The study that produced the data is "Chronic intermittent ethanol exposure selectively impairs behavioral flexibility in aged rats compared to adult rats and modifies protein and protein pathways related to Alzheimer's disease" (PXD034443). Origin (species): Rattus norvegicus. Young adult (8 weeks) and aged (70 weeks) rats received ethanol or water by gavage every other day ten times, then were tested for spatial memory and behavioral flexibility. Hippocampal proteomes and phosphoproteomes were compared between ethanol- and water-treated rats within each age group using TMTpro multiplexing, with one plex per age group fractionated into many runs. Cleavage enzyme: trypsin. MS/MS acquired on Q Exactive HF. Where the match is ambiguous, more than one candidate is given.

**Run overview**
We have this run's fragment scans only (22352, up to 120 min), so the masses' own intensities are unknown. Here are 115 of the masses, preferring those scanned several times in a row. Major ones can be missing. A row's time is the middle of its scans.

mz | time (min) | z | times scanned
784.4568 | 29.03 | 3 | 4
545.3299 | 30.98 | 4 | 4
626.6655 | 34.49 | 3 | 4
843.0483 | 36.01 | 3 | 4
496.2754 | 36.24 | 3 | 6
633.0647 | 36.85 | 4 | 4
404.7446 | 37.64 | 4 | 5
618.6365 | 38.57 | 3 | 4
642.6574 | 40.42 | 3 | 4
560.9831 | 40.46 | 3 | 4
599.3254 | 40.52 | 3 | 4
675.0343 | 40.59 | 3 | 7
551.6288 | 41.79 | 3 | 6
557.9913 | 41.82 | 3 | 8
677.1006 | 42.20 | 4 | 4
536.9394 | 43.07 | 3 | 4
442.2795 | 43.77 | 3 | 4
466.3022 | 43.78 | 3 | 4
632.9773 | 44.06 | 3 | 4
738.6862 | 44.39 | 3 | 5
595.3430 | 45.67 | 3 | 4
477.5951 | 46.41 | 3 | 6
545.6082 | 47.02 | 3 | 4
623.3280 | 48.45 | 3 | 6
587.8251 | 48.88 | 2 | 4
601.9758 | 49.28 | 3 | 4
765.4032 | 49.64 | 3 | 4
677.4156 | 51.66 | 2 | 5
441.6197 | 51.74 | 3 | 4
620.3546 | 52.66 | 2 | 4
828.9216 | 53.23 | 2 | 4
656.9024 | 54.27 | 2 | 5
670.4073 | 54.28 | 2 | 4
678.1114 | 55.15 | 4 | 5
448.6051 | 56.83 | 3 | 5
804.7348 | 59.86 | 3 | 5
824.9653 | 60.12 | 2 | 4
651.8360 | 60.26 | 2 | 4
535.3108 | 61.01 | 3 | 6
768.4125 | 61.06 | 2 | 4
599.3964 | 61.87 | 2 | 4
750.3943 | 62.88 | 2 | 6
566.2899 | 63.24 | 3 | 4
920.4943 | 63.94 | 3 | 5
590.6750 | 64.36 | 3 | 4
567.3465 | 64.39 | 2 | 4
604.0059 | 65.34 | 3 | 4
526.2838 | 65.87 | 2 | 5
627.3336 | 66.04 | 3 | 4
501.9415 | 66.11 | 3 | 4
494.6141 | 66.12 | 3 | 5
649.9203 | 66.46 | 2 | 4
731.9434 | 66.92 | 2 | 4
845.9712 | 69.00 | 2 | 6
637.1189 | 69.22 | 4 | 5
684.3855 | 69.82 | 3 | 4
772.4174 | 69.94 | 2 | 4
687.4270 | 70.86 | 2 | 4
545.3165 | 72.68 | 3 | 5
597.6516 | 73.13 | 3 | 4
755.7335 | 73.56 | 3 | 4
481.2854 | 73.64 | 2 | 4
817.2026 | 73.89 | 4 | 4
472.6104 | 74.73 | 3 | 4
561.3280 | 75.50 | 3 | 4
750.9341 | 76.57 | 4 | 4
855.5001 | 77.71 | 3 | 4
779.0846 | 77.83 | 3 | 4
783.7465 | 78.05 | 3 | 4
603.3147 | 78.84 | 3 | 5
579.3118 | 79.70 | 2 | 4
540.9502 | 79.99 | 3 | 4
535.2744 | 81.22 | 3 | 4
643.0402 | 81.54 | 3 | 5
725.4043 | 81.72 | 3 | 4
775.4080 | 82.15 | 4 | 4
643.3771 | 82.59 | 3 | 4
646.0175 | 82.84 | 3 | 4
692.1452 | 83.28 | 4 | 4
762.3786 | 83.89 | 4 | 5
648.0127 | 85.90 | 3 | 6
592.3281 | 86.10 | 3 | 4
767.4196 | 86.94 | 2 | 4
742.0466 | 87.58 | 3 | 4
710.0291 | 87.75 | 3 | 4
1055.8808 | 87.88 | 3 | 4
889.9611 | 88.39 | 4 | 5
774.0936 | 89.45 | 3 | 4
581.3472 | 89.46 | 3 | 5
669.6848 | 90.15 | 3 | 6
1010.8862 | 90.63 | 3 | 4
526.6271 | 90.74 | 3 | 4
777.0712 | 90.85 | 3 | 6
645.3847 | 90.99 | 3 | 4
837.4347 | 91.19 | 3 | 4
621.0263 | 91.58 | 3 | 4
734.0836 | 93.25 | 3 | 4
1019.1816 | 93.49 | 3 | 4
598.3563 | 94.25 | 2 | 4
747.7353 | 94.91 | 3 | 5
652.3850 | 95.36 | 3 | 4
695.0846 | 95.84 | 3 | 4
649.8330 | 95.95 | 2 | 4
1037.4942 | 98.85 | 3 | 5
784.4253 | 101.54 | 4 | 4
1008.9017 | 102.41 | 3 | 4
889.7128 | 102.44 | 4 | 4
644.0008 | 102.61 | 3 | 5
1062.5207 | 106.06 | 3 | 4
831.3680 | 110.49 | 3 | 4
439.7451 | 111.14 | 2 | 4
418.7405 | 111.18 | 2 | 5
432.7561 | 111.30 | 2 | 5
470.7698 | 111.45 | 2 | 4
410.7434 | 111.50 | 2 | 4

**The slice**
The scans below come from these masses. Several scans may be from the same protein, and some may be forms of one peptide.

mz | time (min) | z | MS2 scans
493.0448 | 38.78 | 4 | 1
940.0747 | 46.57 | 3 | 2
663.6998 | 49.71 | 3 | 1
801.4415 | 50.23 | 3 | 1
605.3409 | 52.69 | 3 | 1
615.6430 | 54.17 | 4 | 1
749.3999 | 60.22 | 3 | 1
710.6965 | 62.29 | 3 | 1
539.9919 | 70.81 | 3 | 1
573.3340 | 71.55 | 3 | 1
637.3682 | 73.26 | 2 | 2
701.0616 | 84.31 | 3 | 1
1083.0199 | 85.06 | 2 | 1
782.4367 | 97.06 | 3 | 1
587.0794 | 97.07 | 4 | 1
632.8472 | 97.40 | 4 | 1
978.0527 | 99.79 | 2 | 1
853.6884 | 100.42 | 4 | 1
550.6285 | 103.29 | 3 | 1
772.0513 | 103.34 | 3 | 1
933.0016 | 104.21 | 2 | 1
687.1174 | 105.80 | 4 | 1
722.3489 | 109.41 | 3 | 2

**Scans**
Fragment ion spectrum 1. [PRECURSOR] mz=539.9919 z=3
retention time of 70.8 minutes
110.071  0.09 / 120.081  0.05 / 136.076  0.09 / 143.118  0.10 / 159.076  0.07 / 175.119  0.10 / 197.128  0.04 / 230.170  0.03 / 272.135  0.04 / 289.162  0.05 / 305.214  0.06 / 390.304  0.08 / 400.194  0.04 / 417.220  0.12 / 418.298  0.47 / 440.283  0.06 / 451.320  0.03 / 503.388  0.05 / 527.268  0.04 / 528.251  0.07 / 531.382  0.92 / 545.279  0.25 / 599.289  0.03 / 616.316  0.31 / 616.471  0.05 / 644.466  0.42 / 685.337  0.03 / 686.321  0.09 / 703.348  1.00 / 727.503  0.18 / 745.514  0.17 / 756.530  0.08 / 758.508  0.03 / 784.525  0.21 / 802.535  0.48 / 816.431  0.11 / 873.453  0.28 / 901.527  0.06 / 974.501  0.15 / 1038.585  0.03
Possible identities:
1) [TMTpro]-LLLTGISAQQNR (0.99)
From: Clathrin heavy chain 1 (Cltc, P11442)
Peak identities: 159.076 = TG internal | 175.119 = y1 | 272.135 = y2-17 | 289.162 = y2 | 305.214 = tag ion | 390.304 = a1 | 400.194 = y3-17 | 417.220 = y3 | 418.298 = b1 | 503.388 = a2 | 527.268 = y4-18 | 528.251 = y4-17 | 531.382 = b2 | 545.279 = y4 | 599.289 = y5-17 | 616.316 = y5 | 616.471 = a3 | 644.466 = b3 | 685.337 = y6-18 | 686.321 = y6-17 | 703.348 = y6 | 727.503 = b4-18 | 745.514 = b4 | 784.525 = b5-18 | 802.535 = b5 | 816.431 = y7 | 873.453 = y8 | 974.501 = y9

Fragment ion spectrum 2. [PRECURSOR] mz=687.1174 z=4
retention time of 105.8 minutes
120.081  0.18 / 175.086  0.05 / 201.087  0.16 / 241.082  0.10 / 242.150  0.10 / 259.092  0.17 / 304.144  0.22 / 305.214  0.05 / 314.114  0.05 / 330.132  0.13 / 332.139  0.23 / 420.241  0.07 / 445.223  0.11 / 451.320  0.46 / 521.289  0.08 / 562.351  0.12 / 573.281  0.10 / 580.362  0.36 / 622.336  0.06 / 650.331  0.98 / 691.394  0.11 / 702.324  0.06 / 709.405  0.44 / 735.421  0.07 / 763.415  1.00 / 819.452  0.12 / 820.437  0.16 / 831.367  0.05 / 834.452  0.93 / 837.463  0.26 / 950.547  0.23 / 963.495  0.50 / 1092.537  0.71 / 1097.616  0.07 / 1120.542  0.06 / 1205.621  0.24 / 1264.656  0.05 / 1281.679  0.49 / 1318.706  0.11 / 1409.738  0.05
Possible identities:
1) [TMTpro]-DTELAEELLQW[Oxidation]FLQEEK[TMTpro] (0.75)
From: Clathrin heavy chain 1 (Cltc, P11442), if the peptide is right
Peak identities: 120.081 = F immonium | 201.087 = AE internal | 241.082 = EE-18 internal | 242.150 = LQ internal | 259.092 = EE internal | 305.214 = tag ion | 420.241 = b1 | 451.320 = y1 | 521.289 = b2 | 562.351 = y2-18 | 580.362 = y2 | 622.336 = a3 | 650.331 = b3 | 691.394 = y3-18 | 709.405 = y3 | 735.421 = a4 | 763.415 = b4 | 819.452 = y4-18 | 820.437 = y4-17 | 834.452 = b5 | 837.463 = y4 | 950.547 = y5 | 963.495 = b6 | 1092.537 = b7 | 1097.616 = y6 | 1205.621 = b8 | 1281.679 = y7-18 | 1318.706 = b9 | 1409.738 = y8-18

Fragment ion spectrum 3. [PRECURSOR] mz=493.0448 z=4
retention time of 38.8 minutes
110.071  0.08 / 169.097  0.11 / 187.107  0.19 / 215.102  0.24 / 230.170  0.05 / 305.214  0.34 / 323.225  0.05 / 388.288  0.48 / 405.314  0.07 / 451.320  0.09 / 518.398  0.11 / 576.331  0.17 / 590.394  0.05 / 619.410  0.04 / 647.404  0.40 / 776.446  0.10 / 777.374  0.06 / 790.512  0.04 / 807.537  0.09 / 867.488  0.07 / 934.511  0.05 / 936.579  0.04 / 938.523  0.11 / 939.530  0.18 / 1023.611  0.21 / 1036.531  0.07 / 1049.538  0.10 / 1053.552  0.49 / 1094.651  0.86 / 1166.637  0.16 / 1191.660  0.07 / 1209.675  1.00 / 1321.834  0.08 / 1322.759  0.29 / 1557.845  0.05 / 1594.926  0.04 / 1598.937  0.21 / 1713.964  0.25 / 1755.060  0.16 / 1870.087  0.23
Possible identities:
1) VDK[TMTpro]LDASESLRK[TMTpro] (0.99)
From: Clathrin heavy chain 1 (Cltc, P11442)
Peak identities: 187.107 = a2 | 215.102 = b2 | 305.214 = tag ion | 451.320 = y1 | 590.394 = y2-17 | 619.410 = a3 | 647.404 = b3 | 776.446 = DK[TMTpro]LD internal | 790.512 = y4-17 | 807.537 = y4 | 936.579 = y5 | 1023.611 = y6 | 1094.651 = y7 | 1191.660 = y8-18 | 1209.675 = y8 | 1322.759 = y9 | 1755.060 = y10 | 1870.087 = y11

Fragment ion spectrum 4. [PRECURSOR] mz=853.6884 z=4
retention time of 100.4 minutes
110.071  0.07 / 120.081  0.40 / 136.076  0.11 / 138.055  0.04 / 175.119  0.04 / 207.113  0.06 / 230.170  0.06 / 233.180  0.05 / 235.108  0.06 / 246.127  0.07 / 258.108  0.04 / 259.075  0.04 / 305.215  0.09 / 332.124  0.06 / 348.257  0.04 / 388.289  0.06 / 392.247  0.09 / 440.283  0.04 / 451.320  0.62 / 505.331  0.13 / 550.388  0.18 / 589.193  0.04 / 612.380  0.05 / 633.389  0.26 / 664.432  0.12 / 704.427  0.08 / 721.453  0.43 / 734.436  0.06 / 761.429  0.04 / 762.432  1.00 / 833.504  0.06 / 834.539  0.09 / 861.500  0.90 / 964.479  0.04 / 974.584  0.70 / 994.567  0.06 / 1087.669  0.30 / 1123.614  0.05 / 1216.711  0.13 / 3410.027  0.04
Possible identities:
1) [TMTpro]-SIQEVLIEM[Oxidation]TDGGVDFSFEC[Carbamidomethyl]IGNVK[TMTpro] (0.99)
From: Alcohol dehydrogenase class-3 (Adh5, P12711)
Peak identities: 120.081 = F immonium | 207.113 = FS-28 internal | 235.108 = FS internal | 258.108 = QE internal | 305.215 = tag ion | 392.247 = b1 | 451.320 = y1 | 505.331 = b2 | 550.388 = y2 | 633.389 = b3 | 664.432 = y3 | 704.427 = y4-17 | 721.453 = y4 | 734.436 = a4 | 762.432 = b4 | 833.504 = a5 | 834.539 = y5 | 861.500 = b5 | 974.584 = b6 | 994.567 = y6 | 1087.669 = b7 | 1123.614 = y7 | 1216.711 = b8

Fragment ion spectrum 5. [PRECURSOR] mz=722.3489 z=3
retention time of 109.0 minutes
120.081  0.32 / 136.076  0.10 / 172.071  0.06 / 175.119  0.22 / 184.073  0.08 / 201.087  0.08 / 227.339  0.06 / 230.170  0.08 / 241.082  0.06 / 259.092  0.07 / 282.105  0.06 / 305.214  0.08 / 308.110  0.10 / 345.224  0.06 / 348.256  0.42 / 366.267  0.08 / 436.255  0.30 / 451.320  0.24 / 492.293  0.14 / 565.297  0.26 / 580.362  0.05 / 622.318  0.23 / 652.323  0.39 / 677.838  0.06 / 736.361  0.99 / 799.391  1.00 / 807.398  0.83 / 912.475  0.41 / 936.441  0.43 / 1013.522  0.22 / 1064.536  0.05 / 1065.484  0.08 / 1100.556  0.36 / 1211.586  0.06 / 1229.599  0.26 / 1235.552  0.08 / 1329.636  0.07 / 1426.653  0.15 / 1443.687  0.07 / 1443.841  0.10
Possible identities:
1) [TMTpro]-MEGNAEESTLFC[Carbamidomethyl]FAVR (0.99)
From: Clathrin heavy chain 1 (Cltc, P11442)
Peak identities: 120.081 = F immonium | 172.071 = GN internal | 175.119 = y1 | 201.087 = AE internal | 241.082 = EE-18 internal | 259.092 = EE internal | 305.214 = tag ion | 345.224 = y3 | 436.255 = b1 | 492.293 = y4 | 565.297 = b2 | 622.318 = b3 | 652.323 = y5 | 736.361 = b4 | 799.391 = y6 | 807.398 = b5 | 912.475 = y7 | 936.441 = b6 | 1013.522 = y8 | 1065.484 = b7 | 1100.556 = y9 | 1211.586 = y10-18 | 1229.599 = y10 | 1235.552 = b9-18

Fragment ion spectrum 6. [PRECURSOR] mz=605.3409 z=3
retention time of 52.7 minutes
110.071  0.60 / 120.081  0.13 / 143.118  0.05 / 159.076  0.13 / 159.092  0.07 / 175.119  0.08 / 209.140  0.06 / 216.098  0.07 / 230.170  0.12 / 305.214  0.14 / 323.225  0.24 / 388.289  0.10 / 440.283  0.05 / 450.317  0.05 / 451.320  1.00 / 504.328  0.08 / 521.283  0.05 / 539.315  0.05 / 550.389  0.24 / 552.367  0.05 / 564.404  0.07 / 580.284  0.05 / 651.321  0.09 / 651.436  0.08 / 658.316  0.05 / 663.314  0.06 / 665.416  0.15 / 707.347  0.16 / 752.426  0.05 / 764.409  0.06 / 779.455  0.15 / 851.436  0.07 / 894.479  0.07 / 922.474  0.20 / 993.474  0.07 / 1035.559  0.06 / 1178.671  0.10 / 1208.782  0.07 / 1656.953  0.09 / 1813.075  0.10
Possible identities:
1) TGLSQLHNALNDVK[TMTpro] (0.99)
From: Exocyst complex component 3 (Exoc3, Q62825)
Peak identities: 110.071 = H immonium | 159.076 = b2 | 216.098 = SQ internal | 305.214 = tag ion | 451.320 = y1 | 539.315 = y7(2+) | 550.389 = y2 | 665.416 = y3 | 779.455 = y4 | 851.436 = b8 | 894.479 = a9 | 922.474 = b9 | 1035.559 = b10

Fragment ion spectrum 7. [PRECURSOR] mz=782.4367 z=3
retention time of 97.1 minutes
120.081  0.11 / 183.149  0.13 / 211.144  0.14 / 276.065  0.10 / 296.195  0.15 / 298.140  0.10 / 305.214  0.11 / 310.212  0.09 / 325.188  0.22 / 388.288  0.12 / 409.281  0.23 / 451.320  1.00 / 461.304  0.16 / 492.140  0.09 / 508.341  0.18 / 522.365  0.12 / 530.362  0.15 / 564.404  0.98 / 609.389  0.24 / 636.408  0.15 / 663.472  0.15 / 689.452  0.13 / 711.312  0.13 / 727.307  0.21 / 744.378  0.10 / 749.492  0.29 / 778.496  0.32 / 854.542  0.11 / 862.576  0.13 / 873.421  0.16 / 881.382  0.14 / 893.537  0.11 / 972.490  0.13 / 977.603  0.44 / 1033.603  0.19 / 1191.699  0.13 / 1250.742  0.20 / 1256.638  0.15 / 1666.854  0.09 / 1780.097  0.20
Possible identities:
1) LPVVIGGLLDVDC[Carbamidomethyl]SEDVIK[TMTpro] (0.98)
From: Clathrin heavy chain 1 (Cltc, P11442)
Peak identities: 183.149 = a2 | 211.144 = b2 | 276.065 = DC[Carbamidomethyl] internal | 296.195 = PVV internal | 305.214 = tag ion | 310.212 = b3 | 409.281 = b4 | 451.320 = y1 | 492.140 = DC[Carbamidomethyl]SE internal | 522.365 = b5 | 564.404 = y2 | 636.408 = b7 | 663.472 = y3 | 749.492 = b8 | 778.496 = y4 | 862.576 = b9 | 977.603 = b10 | 1191.699 = b12

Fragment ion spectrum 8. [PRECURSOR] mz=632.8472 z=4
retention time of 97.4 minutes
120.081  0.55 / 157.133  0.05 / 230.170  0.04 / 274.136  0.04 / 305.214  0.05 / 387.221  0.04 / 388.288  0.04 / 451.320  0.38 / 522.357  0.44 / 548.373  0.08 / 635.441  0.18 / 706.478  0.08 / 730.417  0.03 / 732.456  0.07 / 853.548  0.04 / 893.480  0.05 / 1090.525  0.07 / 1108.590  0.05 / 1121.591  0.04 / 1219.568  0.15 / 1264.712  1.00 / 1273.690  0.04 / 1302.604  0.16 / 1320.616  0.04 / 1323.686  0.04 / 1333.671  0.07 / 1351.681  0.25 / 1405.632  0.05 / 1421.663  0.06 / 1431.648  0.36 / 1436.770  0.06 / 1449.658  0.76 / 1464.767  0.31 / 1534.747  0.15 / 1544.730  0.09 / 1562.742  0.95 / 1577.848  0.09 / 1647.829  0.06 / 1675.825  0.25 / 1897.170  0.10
Possible identities:
1) [TMTpro]-ARES[Phospho]YVETELIFALAK[TMTpro] (0.98)
From: Clathrin heavy chain 1 (Cltc, P11442)
Peak identities: 120.081 = F immonium | 305.214 = tag ion | 451.320 = y1 | 522.357 = y2 | 635.441 = y3 | 706.478 = y4 | 730.417 = b4-98 | 853.548 = y5 | 893.480 = b5-98 | 1090.525 = b6 | 1121.591 = b7-98 | 1219.568 = b7 | 1302.604 = b8-18 | 1320.616 = b8 | 1351.681 = b9-98 | 1421.663 = a9 | 1431.648 = b9-18 | 1449.658 = b9 | 1464.767 = b10-98 | 1534.747 = a10 | 1544.730 = b10-18 | 1562.742 = b10 | 1577.848 = b11-98 | 1647.829 = a11 | 1675.825 = b11

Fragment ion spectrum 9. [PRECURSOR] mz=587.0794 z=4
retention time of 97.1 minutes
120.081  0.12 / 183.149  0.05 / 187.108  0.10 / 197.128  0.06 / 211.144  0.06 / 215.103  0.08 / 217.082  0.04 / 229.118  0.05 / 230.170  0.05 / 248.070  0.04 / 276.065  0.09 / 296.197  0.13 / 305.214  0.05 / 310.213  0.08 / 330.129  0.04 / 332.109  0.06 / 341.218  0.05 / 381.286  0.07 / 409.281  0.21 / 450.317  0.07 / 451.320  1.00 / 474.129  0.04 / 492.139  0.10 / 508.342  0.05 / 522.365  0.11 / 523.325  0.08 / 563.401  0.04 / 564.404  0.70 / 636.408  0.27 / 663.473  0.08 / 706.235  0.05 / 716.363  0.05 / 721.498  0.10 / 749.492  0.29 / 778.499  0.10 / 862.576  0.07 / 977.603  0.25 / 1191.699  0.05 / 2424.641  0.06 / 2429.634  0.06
Same neutral mass as scan 7, in a different charge state and at about the same time. Recurring here: that scan's b8, b9, b10, b12, y1, y2, y3 and y4.
Possible identities:
1) LPVVIGGLLDVDC[Carbamidomethyl]SEDVIK[TMTpro] (0.99)
From: Clathrin heavy chain 1 (Cltc, P11442)
Peak identities: 183.149 = a2 | 187.108 = DV-28 internal | 197.128 = PV internal | 211.144 = b2 | 215.103 = DV internal | 217.082 = SE internal | 229.118 = LD internal | 248.070 = C[Carbamidomethyl]S internal | 276.065 = DC[Carbamidomethyl] internal | 296.197 = PVV internal | 305.214 = tag ion | 310.213 = b3 | 330.129 = DVD internal | 332.109 = SED internal | 341.218 = IGGL internal | 381.286 = a4 | 409.281 = b4 | 451.320 = y1 | 492.139 = DC[Carbamidomethyl]SE internal | 522.365 = b5 | 523.325 = PVVIGG internal | 564.404 = y2 | 636.408 = b7 | 663.473 = y3 | 721.498 = a8 | 749.492 = b8 | 778.499 = y4 | 862.576 = b9 | 977.603 = b10 | 1191.699 = b12

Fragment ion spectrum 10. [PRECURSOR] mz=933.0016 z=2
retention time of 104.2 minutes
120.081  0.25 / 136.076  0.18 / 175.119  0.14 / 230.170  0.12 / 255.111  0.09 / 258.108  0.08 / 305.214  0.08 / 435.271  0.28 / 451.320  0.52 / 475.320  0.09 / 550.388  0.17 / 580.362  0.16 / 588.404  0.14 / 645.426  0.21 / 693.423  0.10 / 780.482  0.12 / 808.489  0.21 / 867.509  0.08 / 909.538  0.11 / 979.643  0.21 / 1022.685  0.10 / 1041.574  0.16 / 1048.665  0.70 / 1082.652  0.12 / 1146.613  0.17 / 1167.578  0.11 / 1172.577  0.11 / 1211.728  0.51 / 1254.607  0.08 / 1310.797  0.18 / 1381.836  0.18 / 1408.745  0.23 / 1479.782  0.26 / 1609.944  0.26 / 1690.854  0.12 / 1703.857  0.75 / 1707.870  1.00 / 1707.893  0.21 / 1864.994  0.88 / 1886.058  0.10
Possible identities:
1) [TMTpro]-GAFIYNTLMDFIR (0.90)
From: threonine--tRNA ligase (Tars3, A0A8I6AAW1)
Peak identities: 120.081 = F immonium | 136.076 = Y immonium | 175.119 = y1 | 305.214 = tag ion | 435.271 = y3 | 693.423 = b4 | 1172.577 = y9 | 1864.994 = precursor

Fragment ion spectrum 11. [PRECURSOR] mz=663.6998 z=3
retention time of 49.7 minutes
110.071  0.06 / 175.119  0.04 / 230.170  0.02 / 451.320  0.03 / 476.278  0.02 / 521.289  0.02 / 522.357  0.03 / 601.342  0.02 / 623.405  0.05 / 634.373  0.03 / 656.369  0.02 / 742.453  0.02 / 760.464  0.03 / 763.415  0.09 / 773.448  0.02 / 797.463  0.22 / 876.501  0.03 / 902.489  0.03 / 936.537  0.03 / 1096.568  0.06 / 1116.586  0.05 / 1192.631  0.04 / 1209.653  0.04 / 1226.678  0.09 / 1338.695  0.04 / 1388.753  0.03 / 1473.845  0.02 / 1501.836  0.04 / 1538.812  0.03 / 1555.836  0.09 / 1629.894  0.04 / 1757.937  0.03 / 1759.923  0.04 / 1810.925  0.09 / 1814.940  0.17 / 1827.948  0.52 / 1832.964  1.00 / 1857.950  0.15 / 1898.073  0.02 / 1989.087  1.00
Possible identities:
1) [TMTpro]-ESLELC[Carbamidomethyl]RPVLQQGR (0.99)
From: Clathrin heavy chain 1 (Cltc, P11442)
Peak identities: 175.119 = y1 | 521.289 = b2 | 601.342 = y5 | 634.373 = b3 | 763.415 = b4 | 797.463 = y7 | 876.501 = b5 | 936.537 = y8-17 | 1096.568 = y9-17 | 1192.631 = b7 | 1209.653 = y10-17 | 1226.678 = y10 | 1338.695 = y11-17 | 1388.753 = b9 | 1473.845 = a10 | 1501.836 = b10 | 1538.812 = y13-17 | 1555.836 = y13 | 1629.894 = b11 | 1989.087 = precursor

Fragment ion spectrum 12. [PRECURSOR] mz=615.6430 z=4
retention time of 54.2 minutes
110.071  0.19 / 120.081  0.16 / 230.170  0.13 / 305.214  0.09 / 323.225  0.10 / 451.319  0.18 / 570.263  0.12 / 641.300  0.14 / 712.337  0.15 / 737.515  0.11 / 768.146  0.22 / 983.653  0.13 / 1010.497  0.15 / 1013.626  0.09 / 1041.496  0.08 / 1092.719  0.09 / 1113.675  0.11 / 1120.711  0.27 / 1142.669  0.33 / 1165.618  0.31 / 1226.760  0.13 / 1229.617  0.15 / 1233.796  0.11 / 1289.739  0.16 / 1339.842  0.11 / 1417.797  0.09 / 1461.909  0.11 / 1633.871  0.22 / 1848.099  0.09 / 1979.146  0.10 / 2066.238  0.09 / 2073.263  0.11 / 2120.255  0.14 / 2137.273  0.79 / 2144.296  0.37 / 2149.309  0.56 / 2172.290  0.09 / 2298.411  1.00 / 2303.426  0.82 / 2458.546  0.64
Possible identities:
1) [TMTpro]-K[TMTpro]VFHILDK[TMTpro]DK[TMTpro] (0.99)
From: Parvalbumin alpha (Pvalb, P02625)
Peak identities: 110.071 = H immonium | 120.081 = F immonium | 305.214 = tag ion | 451.319 = y1 | 737.515 = b1 | 983.653 = b3 | 1092.719 = a4 | 1113.675 = y4 | 1120.711 = b4 | 1226.760 = y5 | 1233.796 = b5 | 1339.842 = y6 | 1461.909 = b7

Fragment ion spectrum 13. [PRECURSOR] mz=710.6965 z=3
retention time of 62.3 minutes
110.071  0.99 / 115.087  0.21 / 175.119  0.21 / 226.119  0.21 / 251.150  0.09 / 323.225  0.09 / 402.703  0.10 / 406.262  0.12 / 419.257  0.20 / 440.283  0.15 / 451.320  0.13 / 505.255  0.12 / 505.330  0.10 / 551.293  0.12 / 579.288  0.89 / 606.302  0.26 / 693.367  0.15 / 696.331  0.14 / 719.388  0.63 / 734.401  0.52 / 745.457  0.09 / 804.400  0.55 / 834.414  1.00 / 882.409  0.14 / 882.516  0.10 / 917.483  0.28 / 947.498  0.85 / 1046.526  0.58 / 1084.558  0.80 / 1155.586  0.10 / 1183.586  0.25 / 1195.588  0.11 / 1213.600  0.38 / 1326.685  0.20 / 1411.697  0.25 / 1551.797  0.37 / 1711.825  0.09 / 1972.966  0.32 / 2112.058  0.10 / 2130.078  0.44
Possible identities:
1) [TMTpro]-NC[Carbamidomethyl]PQLEHLDLTGC[Carbamidomethyl]LR (0.99)
From: F-box/LRR-repeat protein 15 (Fbxl15, D4ABB4)
Peak identities: 110.071 = H immonium | 175.119 = y1 | 226.119 = PQ internal | 251.150 = HL internal | 419.257 = b1 | 505.255 = y4 | 551.293 = a2 | 579.288 = b2 | 606.302 = y5 | 719.388 = y6 | 804.400 = b4 | 834.414 = y7 | 917.483 = b5 | 947.498 = y8 | 1046.526 = b6 | 1084.558 = y9 | 1155.586 = a7 | 1183.586 = b7 | 1195.588 = y10-18 | 1213.600 = y10 | 1326.685 = y11 | 1411.697 = b9 | 1551.797 = y13 | 1711.825 = y14 | 2130.078 = precursor

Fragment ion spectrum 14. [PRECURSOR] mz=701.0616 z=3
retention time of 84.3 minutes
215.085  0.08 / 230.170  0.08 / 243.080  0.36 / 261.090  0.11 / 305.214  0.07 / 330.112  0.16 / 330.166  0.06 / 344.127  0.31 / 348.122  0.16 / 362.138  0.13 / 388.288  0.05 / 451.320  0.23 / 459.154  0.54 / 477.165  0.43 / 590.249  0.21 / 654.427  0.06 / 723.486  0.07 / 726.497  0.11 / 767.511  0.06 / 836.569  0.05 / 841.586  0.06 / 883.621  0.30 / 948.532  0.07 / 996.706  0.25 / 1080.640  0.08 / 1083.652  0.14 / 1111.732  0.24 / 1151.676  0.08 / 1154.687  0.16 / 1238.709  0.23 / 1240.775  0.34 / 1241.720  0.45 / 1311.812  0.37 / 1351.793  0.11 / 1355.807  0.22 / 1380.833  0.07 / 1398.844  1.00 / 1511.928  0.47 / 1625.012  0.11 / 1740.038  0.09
Possible identities:
1) [Acetyl]-SMTDLLSAEDIK[TMTpro]K[TMTpro] (0.99)
From: Parvalbumin alpha (Pvalb, P02625)
Peak identities: 243.080 = b2-18 | 261.090 = b2 | 305.214 = tag ion | 330.112 = MTD-18 internal | 330.166 = TDL internal | 344.127 = b3-18 | 348.122 = MTD internal | 362.138 = b3 | 451.320 = y1 | 459.154 = b4-18 | 477.165 = b4 | 590.249 = b5 | 883.621 = y2 | 996.706 = y3 | 1111.732 = y4 | 1240.775 = y5 | 1311.812 = y6 | 1380.833 = y7-18 | 1398.844 = y7 | 1511.928 = y8 | 1625.012 = y9 | 1740.038 = y10

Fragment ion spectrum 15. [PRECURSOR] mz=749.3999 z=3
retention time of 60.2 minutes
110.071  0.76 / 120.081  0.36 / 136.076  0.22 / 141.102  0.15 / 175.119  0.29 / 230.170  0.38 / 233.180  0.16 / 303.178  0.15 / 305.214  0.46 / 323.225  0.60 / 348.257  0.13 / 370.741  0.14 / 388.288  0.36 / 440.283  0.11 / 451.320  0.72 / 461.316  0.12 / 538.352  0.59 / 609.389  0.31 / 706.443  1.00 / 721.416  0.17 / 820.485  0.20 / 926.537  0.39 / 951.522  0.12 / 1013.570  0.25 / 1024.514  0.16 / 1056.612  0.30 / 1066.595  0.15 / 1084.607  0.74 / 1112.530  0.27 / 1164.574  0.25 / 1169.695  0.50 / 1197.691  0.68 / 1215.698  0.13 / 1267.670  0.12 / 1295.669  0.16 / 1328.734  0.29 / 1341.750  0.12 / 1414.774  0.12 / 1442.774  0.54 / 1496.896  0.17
Possible identities:
1) [TMTpro]-RPIS[Phospho]ADSAIMNPASK[TMTpro] (0.98)
From: Clathrin heavy chain 1 (Cltc, P11442)
Peak identities: 305.214 = tag ion | 370.741 = b4-98(2+) | 451.320 = y1 | 461.316 = b1 | 538.352 = y2 | 609.389 = y3 | 706.443 = y4 | 820.485 = y5 | 926.537 = b6-98 | 951.522 = y6 | 1013.570 = b7-98 | 1024.514 = b6 | 1084.607 = b8-98 | 1164.574 = b8-18 | 1197.691 = b9-98 | 1267.670 = a9 | 1295.669 = b9 | 1328.734 = b10-98 | 1442.774 = b11-98

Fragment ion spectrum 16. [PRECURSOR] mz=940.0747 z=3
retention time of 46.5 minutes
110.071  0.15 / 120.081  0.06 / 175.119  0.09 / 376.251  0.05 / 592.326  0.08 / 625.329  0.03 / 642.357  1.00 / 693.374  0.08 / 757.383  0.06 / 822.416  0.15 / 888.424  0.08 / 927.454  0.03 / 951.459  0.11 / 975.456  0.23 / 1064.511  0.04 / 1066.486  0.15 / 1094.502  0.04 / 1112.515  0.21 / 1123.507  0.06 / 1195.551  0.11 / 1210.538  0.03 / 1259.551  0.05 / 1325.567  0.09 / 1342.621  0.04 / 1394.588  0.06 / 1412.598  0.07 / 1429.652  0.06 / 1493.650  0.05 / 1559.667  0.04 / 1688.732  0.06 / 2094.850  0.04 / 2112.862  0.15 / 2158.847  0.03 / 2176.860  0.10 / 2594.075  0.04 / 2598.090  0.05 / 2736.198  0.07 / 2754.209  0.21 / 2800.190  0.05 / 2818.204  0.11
Possible identities:
1) [TMTpro]-ASETEENGSDSFM[Oxidation]HSMDPQLER picked at isotope +1 (0.90)
From: Dynamin-1 (Dnm1, P21575)
Peak identities: 110.071 = H immonium | 120.081 = F immonium | 175.119 = y1 | 376.251 = b1 | 592.326 = b3 | 625.329 = y5-17 | 642.357 = y5 | 693.374 = b4 | 757.383 = y6 | 822.416 = b5 | 888.424 = y7 | 951.459 = b6 | 975.456 = y8 | 1094.502 = y9-18 | 1112.515 = y9 | 1195.551 = y10-64 | 1259.551 = y10 | 1342.621 = y11-64 | 1394.588 = b11-17 | 1429.652 = y12-64 | 1493.650 = y12 | 1688.732 = y15-64 | 2158.847 = b17-17

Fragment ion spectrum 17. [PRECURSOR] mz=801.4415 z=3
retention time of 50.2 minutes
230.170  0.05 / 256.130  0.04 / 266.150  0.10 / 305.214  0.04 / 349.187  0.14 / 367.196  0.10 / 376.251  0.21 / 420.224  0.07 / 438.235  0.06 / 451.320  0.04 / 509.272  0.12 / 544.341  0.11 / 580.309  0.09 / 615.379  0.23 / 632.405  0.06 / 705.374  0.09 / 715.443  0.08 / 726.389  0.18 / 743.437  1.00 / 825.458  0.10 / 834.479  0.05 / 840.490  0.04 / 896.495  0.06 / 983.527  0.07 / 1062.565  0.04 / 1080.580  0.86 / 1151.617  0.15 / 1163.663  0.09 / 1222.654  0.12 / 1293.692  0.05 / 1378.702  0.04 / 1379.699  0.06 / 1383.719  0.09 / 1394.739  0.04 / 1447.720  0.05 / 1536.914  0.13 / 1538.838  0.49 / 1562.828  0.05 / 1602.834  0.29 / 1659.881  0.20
Possible identities:
1) [TMTpro]-APAAQPPATAAAPSAVGSPAAAPR (0.99)
From: RCG21454 (Zbed5, A6J0P3)
Peak identities: 256.130 = APS internal | 266.150 = PPA internal | 305.214 = tag ion | 367.196 = PPAT internal | 376.251 = b1 | 438.235 = PPATA internal | 509.272 = PPATAA internal | 544.341 = b3 | 615.379 = b4 | 715.443 = a5 | 726.389 = y8 | 743.437 = b5 | 825.458 = y9 | 840.490 = b6 | 896.495 = y10 | 983.527 = y11 | 1062.565 = y12-18 | 1080.580 = y12 | 1151.617 = y13 | 1222.654 = y14 | 1293.692 = y15 | 1394.739 = y16 | 1562.828 = y18 | 1659.881 = y19

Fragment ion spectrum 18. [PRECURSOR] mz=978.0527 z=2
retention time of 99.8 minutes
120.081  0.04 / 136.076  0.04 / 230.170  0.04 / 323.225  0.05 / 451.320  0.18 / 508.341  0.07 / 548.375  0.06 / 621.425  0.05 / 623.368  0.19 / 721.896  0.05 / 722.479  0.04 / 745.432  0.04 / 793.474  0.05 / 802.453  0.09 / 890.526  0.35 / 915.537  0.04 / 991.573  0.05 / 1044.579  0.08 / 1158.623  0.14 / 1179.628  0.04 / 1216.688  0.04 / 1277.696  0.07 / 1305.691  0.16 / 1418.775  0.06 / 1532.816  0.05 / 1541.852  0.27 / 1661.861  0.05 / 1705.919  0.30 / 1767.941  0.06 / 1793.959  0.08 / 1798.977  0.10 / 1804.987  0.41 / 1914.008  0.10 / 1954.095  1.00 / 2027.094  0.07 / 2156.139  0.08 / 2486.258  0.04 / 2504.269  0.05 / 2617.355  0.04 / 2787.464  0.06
Possible identities:
1) [TMTpro]-FFSFIEGC[Carbamidomethyl]LVK[TMTpro] (0.60)
2) [TMTpro]-LIEEEFPGIGDK[TMTpro] (0.20)
More than one peptide fits the precursor and some of the fragments.
From: non-specific serine/threonine protein kinase (Map4k4, A0A0G2K7W4), if the peptide is right
Peak identities under the best match: 120.081 = F immonium | 451.320 = y1 | 991.573 = y6-18

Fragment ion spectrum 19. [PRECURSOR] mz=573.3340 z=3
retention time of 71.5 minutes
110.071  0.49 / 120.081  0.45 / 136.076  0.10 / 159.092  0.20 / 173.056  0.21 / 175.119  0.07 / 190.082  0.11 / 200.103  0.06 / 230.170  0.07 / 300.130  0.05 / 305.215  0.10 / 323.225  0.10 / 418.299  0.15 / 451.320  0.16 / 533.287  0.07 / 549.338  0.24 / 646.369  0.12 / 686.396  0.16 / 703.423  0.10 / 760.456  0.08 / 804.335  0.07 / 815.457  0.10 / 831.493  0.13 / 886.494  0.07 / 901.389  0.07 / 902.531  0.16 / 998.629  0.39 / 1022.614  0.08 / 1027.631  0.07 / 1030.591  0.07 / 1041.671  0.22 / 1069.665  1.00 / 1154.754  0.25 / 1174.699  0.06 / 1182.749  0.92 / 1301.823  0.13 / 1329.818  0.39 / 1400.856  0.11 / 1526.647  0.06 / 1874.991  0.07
Possible identities:
1) [TMTpro]-K[TMTpro]FNALFAQGN (0.99)
From: Clathrin heavy chain 1 (Cltc, P11442)
Peak identities: 120.081 = F immonium | 173.056 = y2-17 | 190.082 = y2 | 200.103 = AQ internal | 300.130 = y3-18 | 305.215 = tag ion | 998.629 = b3 | 1041.671 = a4 | 1069.665 = b4 | 1154.754 = a5 | 1182.749 = b5 | 1301.823 = a6 | 1329.818 = b6 | 1400.856 = b7

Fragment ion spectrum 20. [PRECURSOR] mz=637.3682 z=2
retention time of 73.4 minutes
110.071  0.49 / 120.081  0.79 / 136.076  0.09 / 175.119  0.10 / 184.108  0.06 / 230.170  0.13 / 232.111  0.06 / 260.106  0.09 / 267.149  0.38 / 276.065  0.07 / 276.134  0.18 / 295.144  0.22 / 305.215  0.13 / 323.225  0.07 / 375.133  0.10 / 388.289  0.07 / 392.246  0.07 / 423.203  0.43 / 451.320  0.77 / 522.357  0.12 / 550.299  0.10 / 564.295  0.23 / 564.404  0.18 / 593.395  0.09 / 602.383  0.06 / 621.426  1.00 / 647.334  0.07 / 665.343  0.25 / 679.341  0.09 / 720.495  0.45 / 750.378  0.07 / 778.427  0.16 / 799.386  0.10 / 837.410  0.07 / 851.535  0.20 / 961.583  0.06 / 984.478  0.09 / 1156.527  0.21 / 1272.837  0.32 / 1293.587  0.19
Possible identities:
1) FFQMVGLK[TMTpro] (0.99)
From: Parvalbumin alpha (Pvalb, P02625)
Peak identities: 120.081 = F immonium | 232.111 = QM-28 internal | 260.106 = QM internal | 267.149 = a2 | 276.134 = FQ internal | 295.144 = b2 | 305.215 = tag ion | 423.203 = b3 | 451.320 = y1 | 564.404 = y2 | 621.426 = y3 | 720.495 = y4 | 851.535 = y5

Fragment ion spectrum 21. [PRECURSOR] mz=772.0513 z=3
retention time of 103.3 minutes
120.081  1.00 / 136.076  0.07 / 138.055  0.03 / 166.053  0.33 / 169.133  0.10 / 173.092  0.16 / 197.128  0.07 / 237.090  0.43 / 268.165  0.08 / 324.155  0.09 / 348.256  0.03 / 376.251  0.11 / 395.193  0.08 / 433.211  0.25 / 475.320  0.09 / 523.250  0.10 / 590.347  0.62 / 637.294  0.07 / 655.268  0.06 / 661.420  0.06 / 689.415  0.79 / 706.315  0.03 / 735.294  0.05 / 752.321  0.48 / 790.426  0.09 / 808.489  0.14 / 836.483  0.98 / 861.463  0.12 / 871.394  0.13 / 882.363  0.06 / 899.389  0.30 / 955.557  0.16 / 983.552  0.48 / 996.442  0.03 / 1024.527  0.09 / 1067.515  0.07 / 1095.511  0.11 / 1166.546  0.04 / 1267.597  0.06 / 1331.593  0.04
Possible identities:
1) [TMTpro]-AVDVFFPPEAQNDFPVAM[Oxidation] (0.99)
From: Clathrin heavy chain 1 (Cltc, P11442)
Peak identities: 120.081 = F immonium | 166.053 = y1 | 169.133 = PV-28 internal | 173.092 = y2-64 | 197.128 = PV internal | 237.090 = y2 | 268.165 = PVA internal | 324.155 = PPE internal | 348.256 = a1 | 376.251 = b1 | 395.193 = PPEA internal | 433.211 = y4 | 475.320 = b2 | 523.250 = PPEAQ internal | 590.347 = b3 | 637.294 = PPEAQN internal | 655.268 = PEAQND internal | 661.420 = a4 | 689.415 = b4 | 808.489 = a5 | 836.483 = b5 | 955.557 = a6 | 983.552 = b6 | 1267.597 = y12-64 | 1331.593 = y12

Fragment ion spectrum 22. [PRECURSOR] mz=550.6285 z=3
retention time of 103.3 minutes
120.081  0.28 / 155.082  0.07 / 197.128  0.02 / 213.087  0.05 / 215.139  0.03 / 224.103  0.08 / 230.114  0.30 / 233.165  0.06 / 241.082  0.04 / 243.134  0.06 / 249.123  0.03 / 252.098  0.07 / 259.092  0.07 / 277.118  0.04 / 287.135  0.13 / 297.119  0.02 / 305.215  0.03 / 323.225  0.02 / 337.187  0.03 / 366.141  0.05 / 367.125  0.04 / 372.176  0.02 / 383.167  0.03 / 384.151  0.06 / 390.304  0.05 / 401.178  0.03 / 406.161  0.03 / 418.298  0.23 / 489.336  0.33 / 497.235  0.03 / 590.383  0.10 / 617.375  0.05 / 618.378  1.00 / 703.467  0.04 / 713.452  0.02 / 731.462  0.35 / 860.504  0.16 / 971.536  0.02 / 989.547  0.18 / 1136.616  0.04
Possible identities:
1) [TMTpro]-LAELEEFINGPN (0.99)
From: Clathrin heavy chain 1 (Cltc, P11442)
Peak identities: 120.081 = F immonium | 155.082 = GP internal | 213.087 = y2-17 | 215.139 = EL-28 internal | 230.114 = y2 | 241.082 = EE-18 internal | 243.134 = EL internal | 249.123 = EF-28 internal | 259.092 = EE internal | 277.118 = EF internal | 287.135 = y3 | 305.215 = tag ion | 372.176 = ELE internal | 383.167 = y4-18 | 384.151 = y4-17 | 390.304 = a1 | 401.178 = y4 | 406.161 = EEF internal | 418.298 = b1 | 489.336 = b2 | 497.235 = y5-17 | 590.383 = a3 | 618.378 = b3 | 703.467 = a4 | 713.452 = b4-18 | 731.462 = b4 | 860.504 = b5 | 971.536 = b6-18 | 989.547 = b6 | 1136.616 = b7

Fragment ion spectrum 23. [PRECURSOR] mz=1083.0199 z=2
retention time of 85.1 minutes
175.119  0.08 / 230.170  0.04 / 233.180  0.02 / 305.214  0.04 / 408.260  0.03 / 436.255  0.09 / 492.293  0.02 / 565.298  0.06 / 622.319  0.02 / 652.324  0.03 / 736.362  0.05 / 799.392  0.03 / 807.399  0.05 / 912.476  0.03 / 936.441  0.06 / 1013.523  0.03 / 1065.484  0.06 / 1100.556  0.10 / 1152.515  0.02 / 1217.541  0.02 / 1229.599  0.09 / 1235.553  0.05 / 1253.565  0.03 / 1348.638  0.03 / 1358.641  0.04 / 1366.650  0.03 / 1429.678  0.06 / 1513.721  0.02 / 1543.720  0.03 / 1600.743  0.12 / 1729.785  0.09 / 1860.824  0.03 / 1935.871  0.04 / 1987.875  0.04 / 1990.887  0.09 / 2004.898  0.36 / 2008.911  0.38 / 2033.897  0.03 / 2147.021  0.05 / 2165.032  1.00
Same neutral mass as scan 5, at another charge, but 24 min earlier. The peaks in common include scan 5's y1, y4, y5, y6, y7, y8, y9 and y10.
Possible identities:
1) [TMTpro]-MEGNAEESTLFC[Carbamidomethyl]FAVR (0.99)
From: Clathrin heavy chain 1 (Cltc, P11442)
Peak identities: 175.119 = y1 | 305.214 = tag ion | 408.260 = a1 | 436.255 = b1 | 492.293 = y4 | 565.298 = b2 | 622.319 = b3 | 652.324 = y5 | 736.362 = b4 | 799.392 = y6 | 807.399 = b5 | 912.476 = y7 | 936.441 = b6 | 1013.523 = y8 | 1065.484 = b7 | 1100.556 = y9 | 1152.515 = b8 | 1229.599 = y10 | 1235.553 = b9-18 | 1253.565 = b9 | 1348.638 = b10-18 | 1358.641 = y11 | 1366.650 = b10 | 1429.678 = y12 | 1513.721 = b11 | 1543.720 = y13 | 1600.743 = y14 | 1729.785 = y15 | 2165.032 = precursor

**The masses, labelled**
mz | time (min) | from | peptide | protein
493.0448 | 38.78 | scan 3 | VDK[TMTpro]LDASESLRK[TMTpro] | Cltc
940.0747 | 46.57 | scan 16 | [TMTpro]-ASETEENGSDSFM[Oxidation]HSMDPQLER picked at isotope +1 | Dnm1
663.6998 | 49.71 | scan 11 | [TMTpro]-ESLELC[Carbamidomethyl]RPVLQQGR | Cltc
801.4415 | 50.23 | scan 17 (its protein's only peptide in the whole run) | [TMTpro]-APAAQPPATAAAPSAVGSPAAAPR | Zbed5 (rests on one peptide)
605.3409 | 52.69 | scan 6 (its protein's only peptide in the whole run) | TGLSQLHNALNDVK[TMTpro] | Exoc3 (rests on one peptide)
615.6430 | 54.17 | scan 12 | [TMTpro]-K[TMTpro]VFHILDK[TMTpro]DK[TMTpro] | Pvalb
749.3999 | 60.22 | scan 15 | [TMTpro]-RPIS[Phospho]ADSAIMNPASK[TMTpro] | Cltc
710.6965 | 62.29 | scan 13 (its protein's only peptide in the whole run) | [TMTpro]-NC[Carbamidomethyl]PQLEHLDLTGC[Carbamidomethyl]LR | Fbxl15 (rests on one peptide)
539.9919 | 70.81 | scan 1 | [TMTpro]-LLLTGISAQQNR | Cltc
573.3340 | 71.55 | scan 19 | [TMTpro]-K[TMTpro]FNALFAQGN | Cltc
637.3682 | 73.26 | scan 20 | FFQMVGLK[TMTpro] | Pvalb
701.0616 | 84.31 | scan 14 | [Acetyl]-SMTDLLSAEDIK[TMTpro]K[TMTpro] | Pvalb
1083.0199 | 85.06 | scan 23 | [TMTpro]-MEGNAEESTLFC[Carbamidomethyl]FAVR | Cltc
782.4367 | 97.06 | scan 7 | LPVVIGGLLDVDC[Carbamidomethyl]SEDVIK[TMTpro] | Cltc
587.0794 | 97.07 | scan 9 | LPVVIGGLLDVDC[Carbamidomethyl]SEDVIK[TMTpro] | Cltc
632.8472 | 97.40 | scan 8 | [TMTpro]-ARES[Phospho]YVETELIFALAK[TMTpro] | Cltc
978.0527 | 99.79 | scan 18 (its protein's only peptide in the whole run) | [TMTpro]-FFSFIEGC[Carbamidomethyl]LVK[TMTpro] (uncertain) | Map4k4, if the peptide is right (rests on one peptide)
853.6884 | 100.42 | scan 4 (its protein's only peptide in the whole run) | [TMTpro]-SIQEVLIEM[Oxidation]TDGGVDFSFEC[Carbamidomethyl]IGNVK[TMTpro] | Adh5 (rests on one peptide)
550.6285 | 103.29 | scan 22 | [TMTpro]-LAELEEFINGPN | Cltc
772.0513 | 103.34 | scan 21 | [TMTpro]-AVDVFFPPEAQNDFPVAM[Oxidation] | Cltc
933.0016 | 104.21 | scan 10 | [TMTpro]-GAFIYNTLMDFIR | Tars3
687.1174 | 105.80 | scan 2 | [TMTpro]-DTELAEELLQW[Oxidation]FLQEEK[TMTpro] (uncertain) | Cltc, if the peptide is right
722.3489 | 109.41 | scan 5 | [TMTpro]-MEGNAEESTLFC[Carbamidomethyl]FAVR | Cltc

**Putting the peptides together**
- Scans 1, 3, 5, 7, 8, 9, 11, 15, 19, 21, 22 and 23: 10 peptides of Clathrin heavy chain 1 (Cltc, P11442). These scans cover residues 64-78, 165-176, 206-221, 247-264, 367-376, 431-444, 812-830, 1164-1179, 1183-1194 and 1610-1621 of its 1675 residues. Scan 2 may belong here too.
- Scans 12, 14 and 20: 3 peptides of Parvalbumin alpha (Pvalb, P02625). These scans cover residues 2-14, 30-37 and 46-55 of its 110 residues.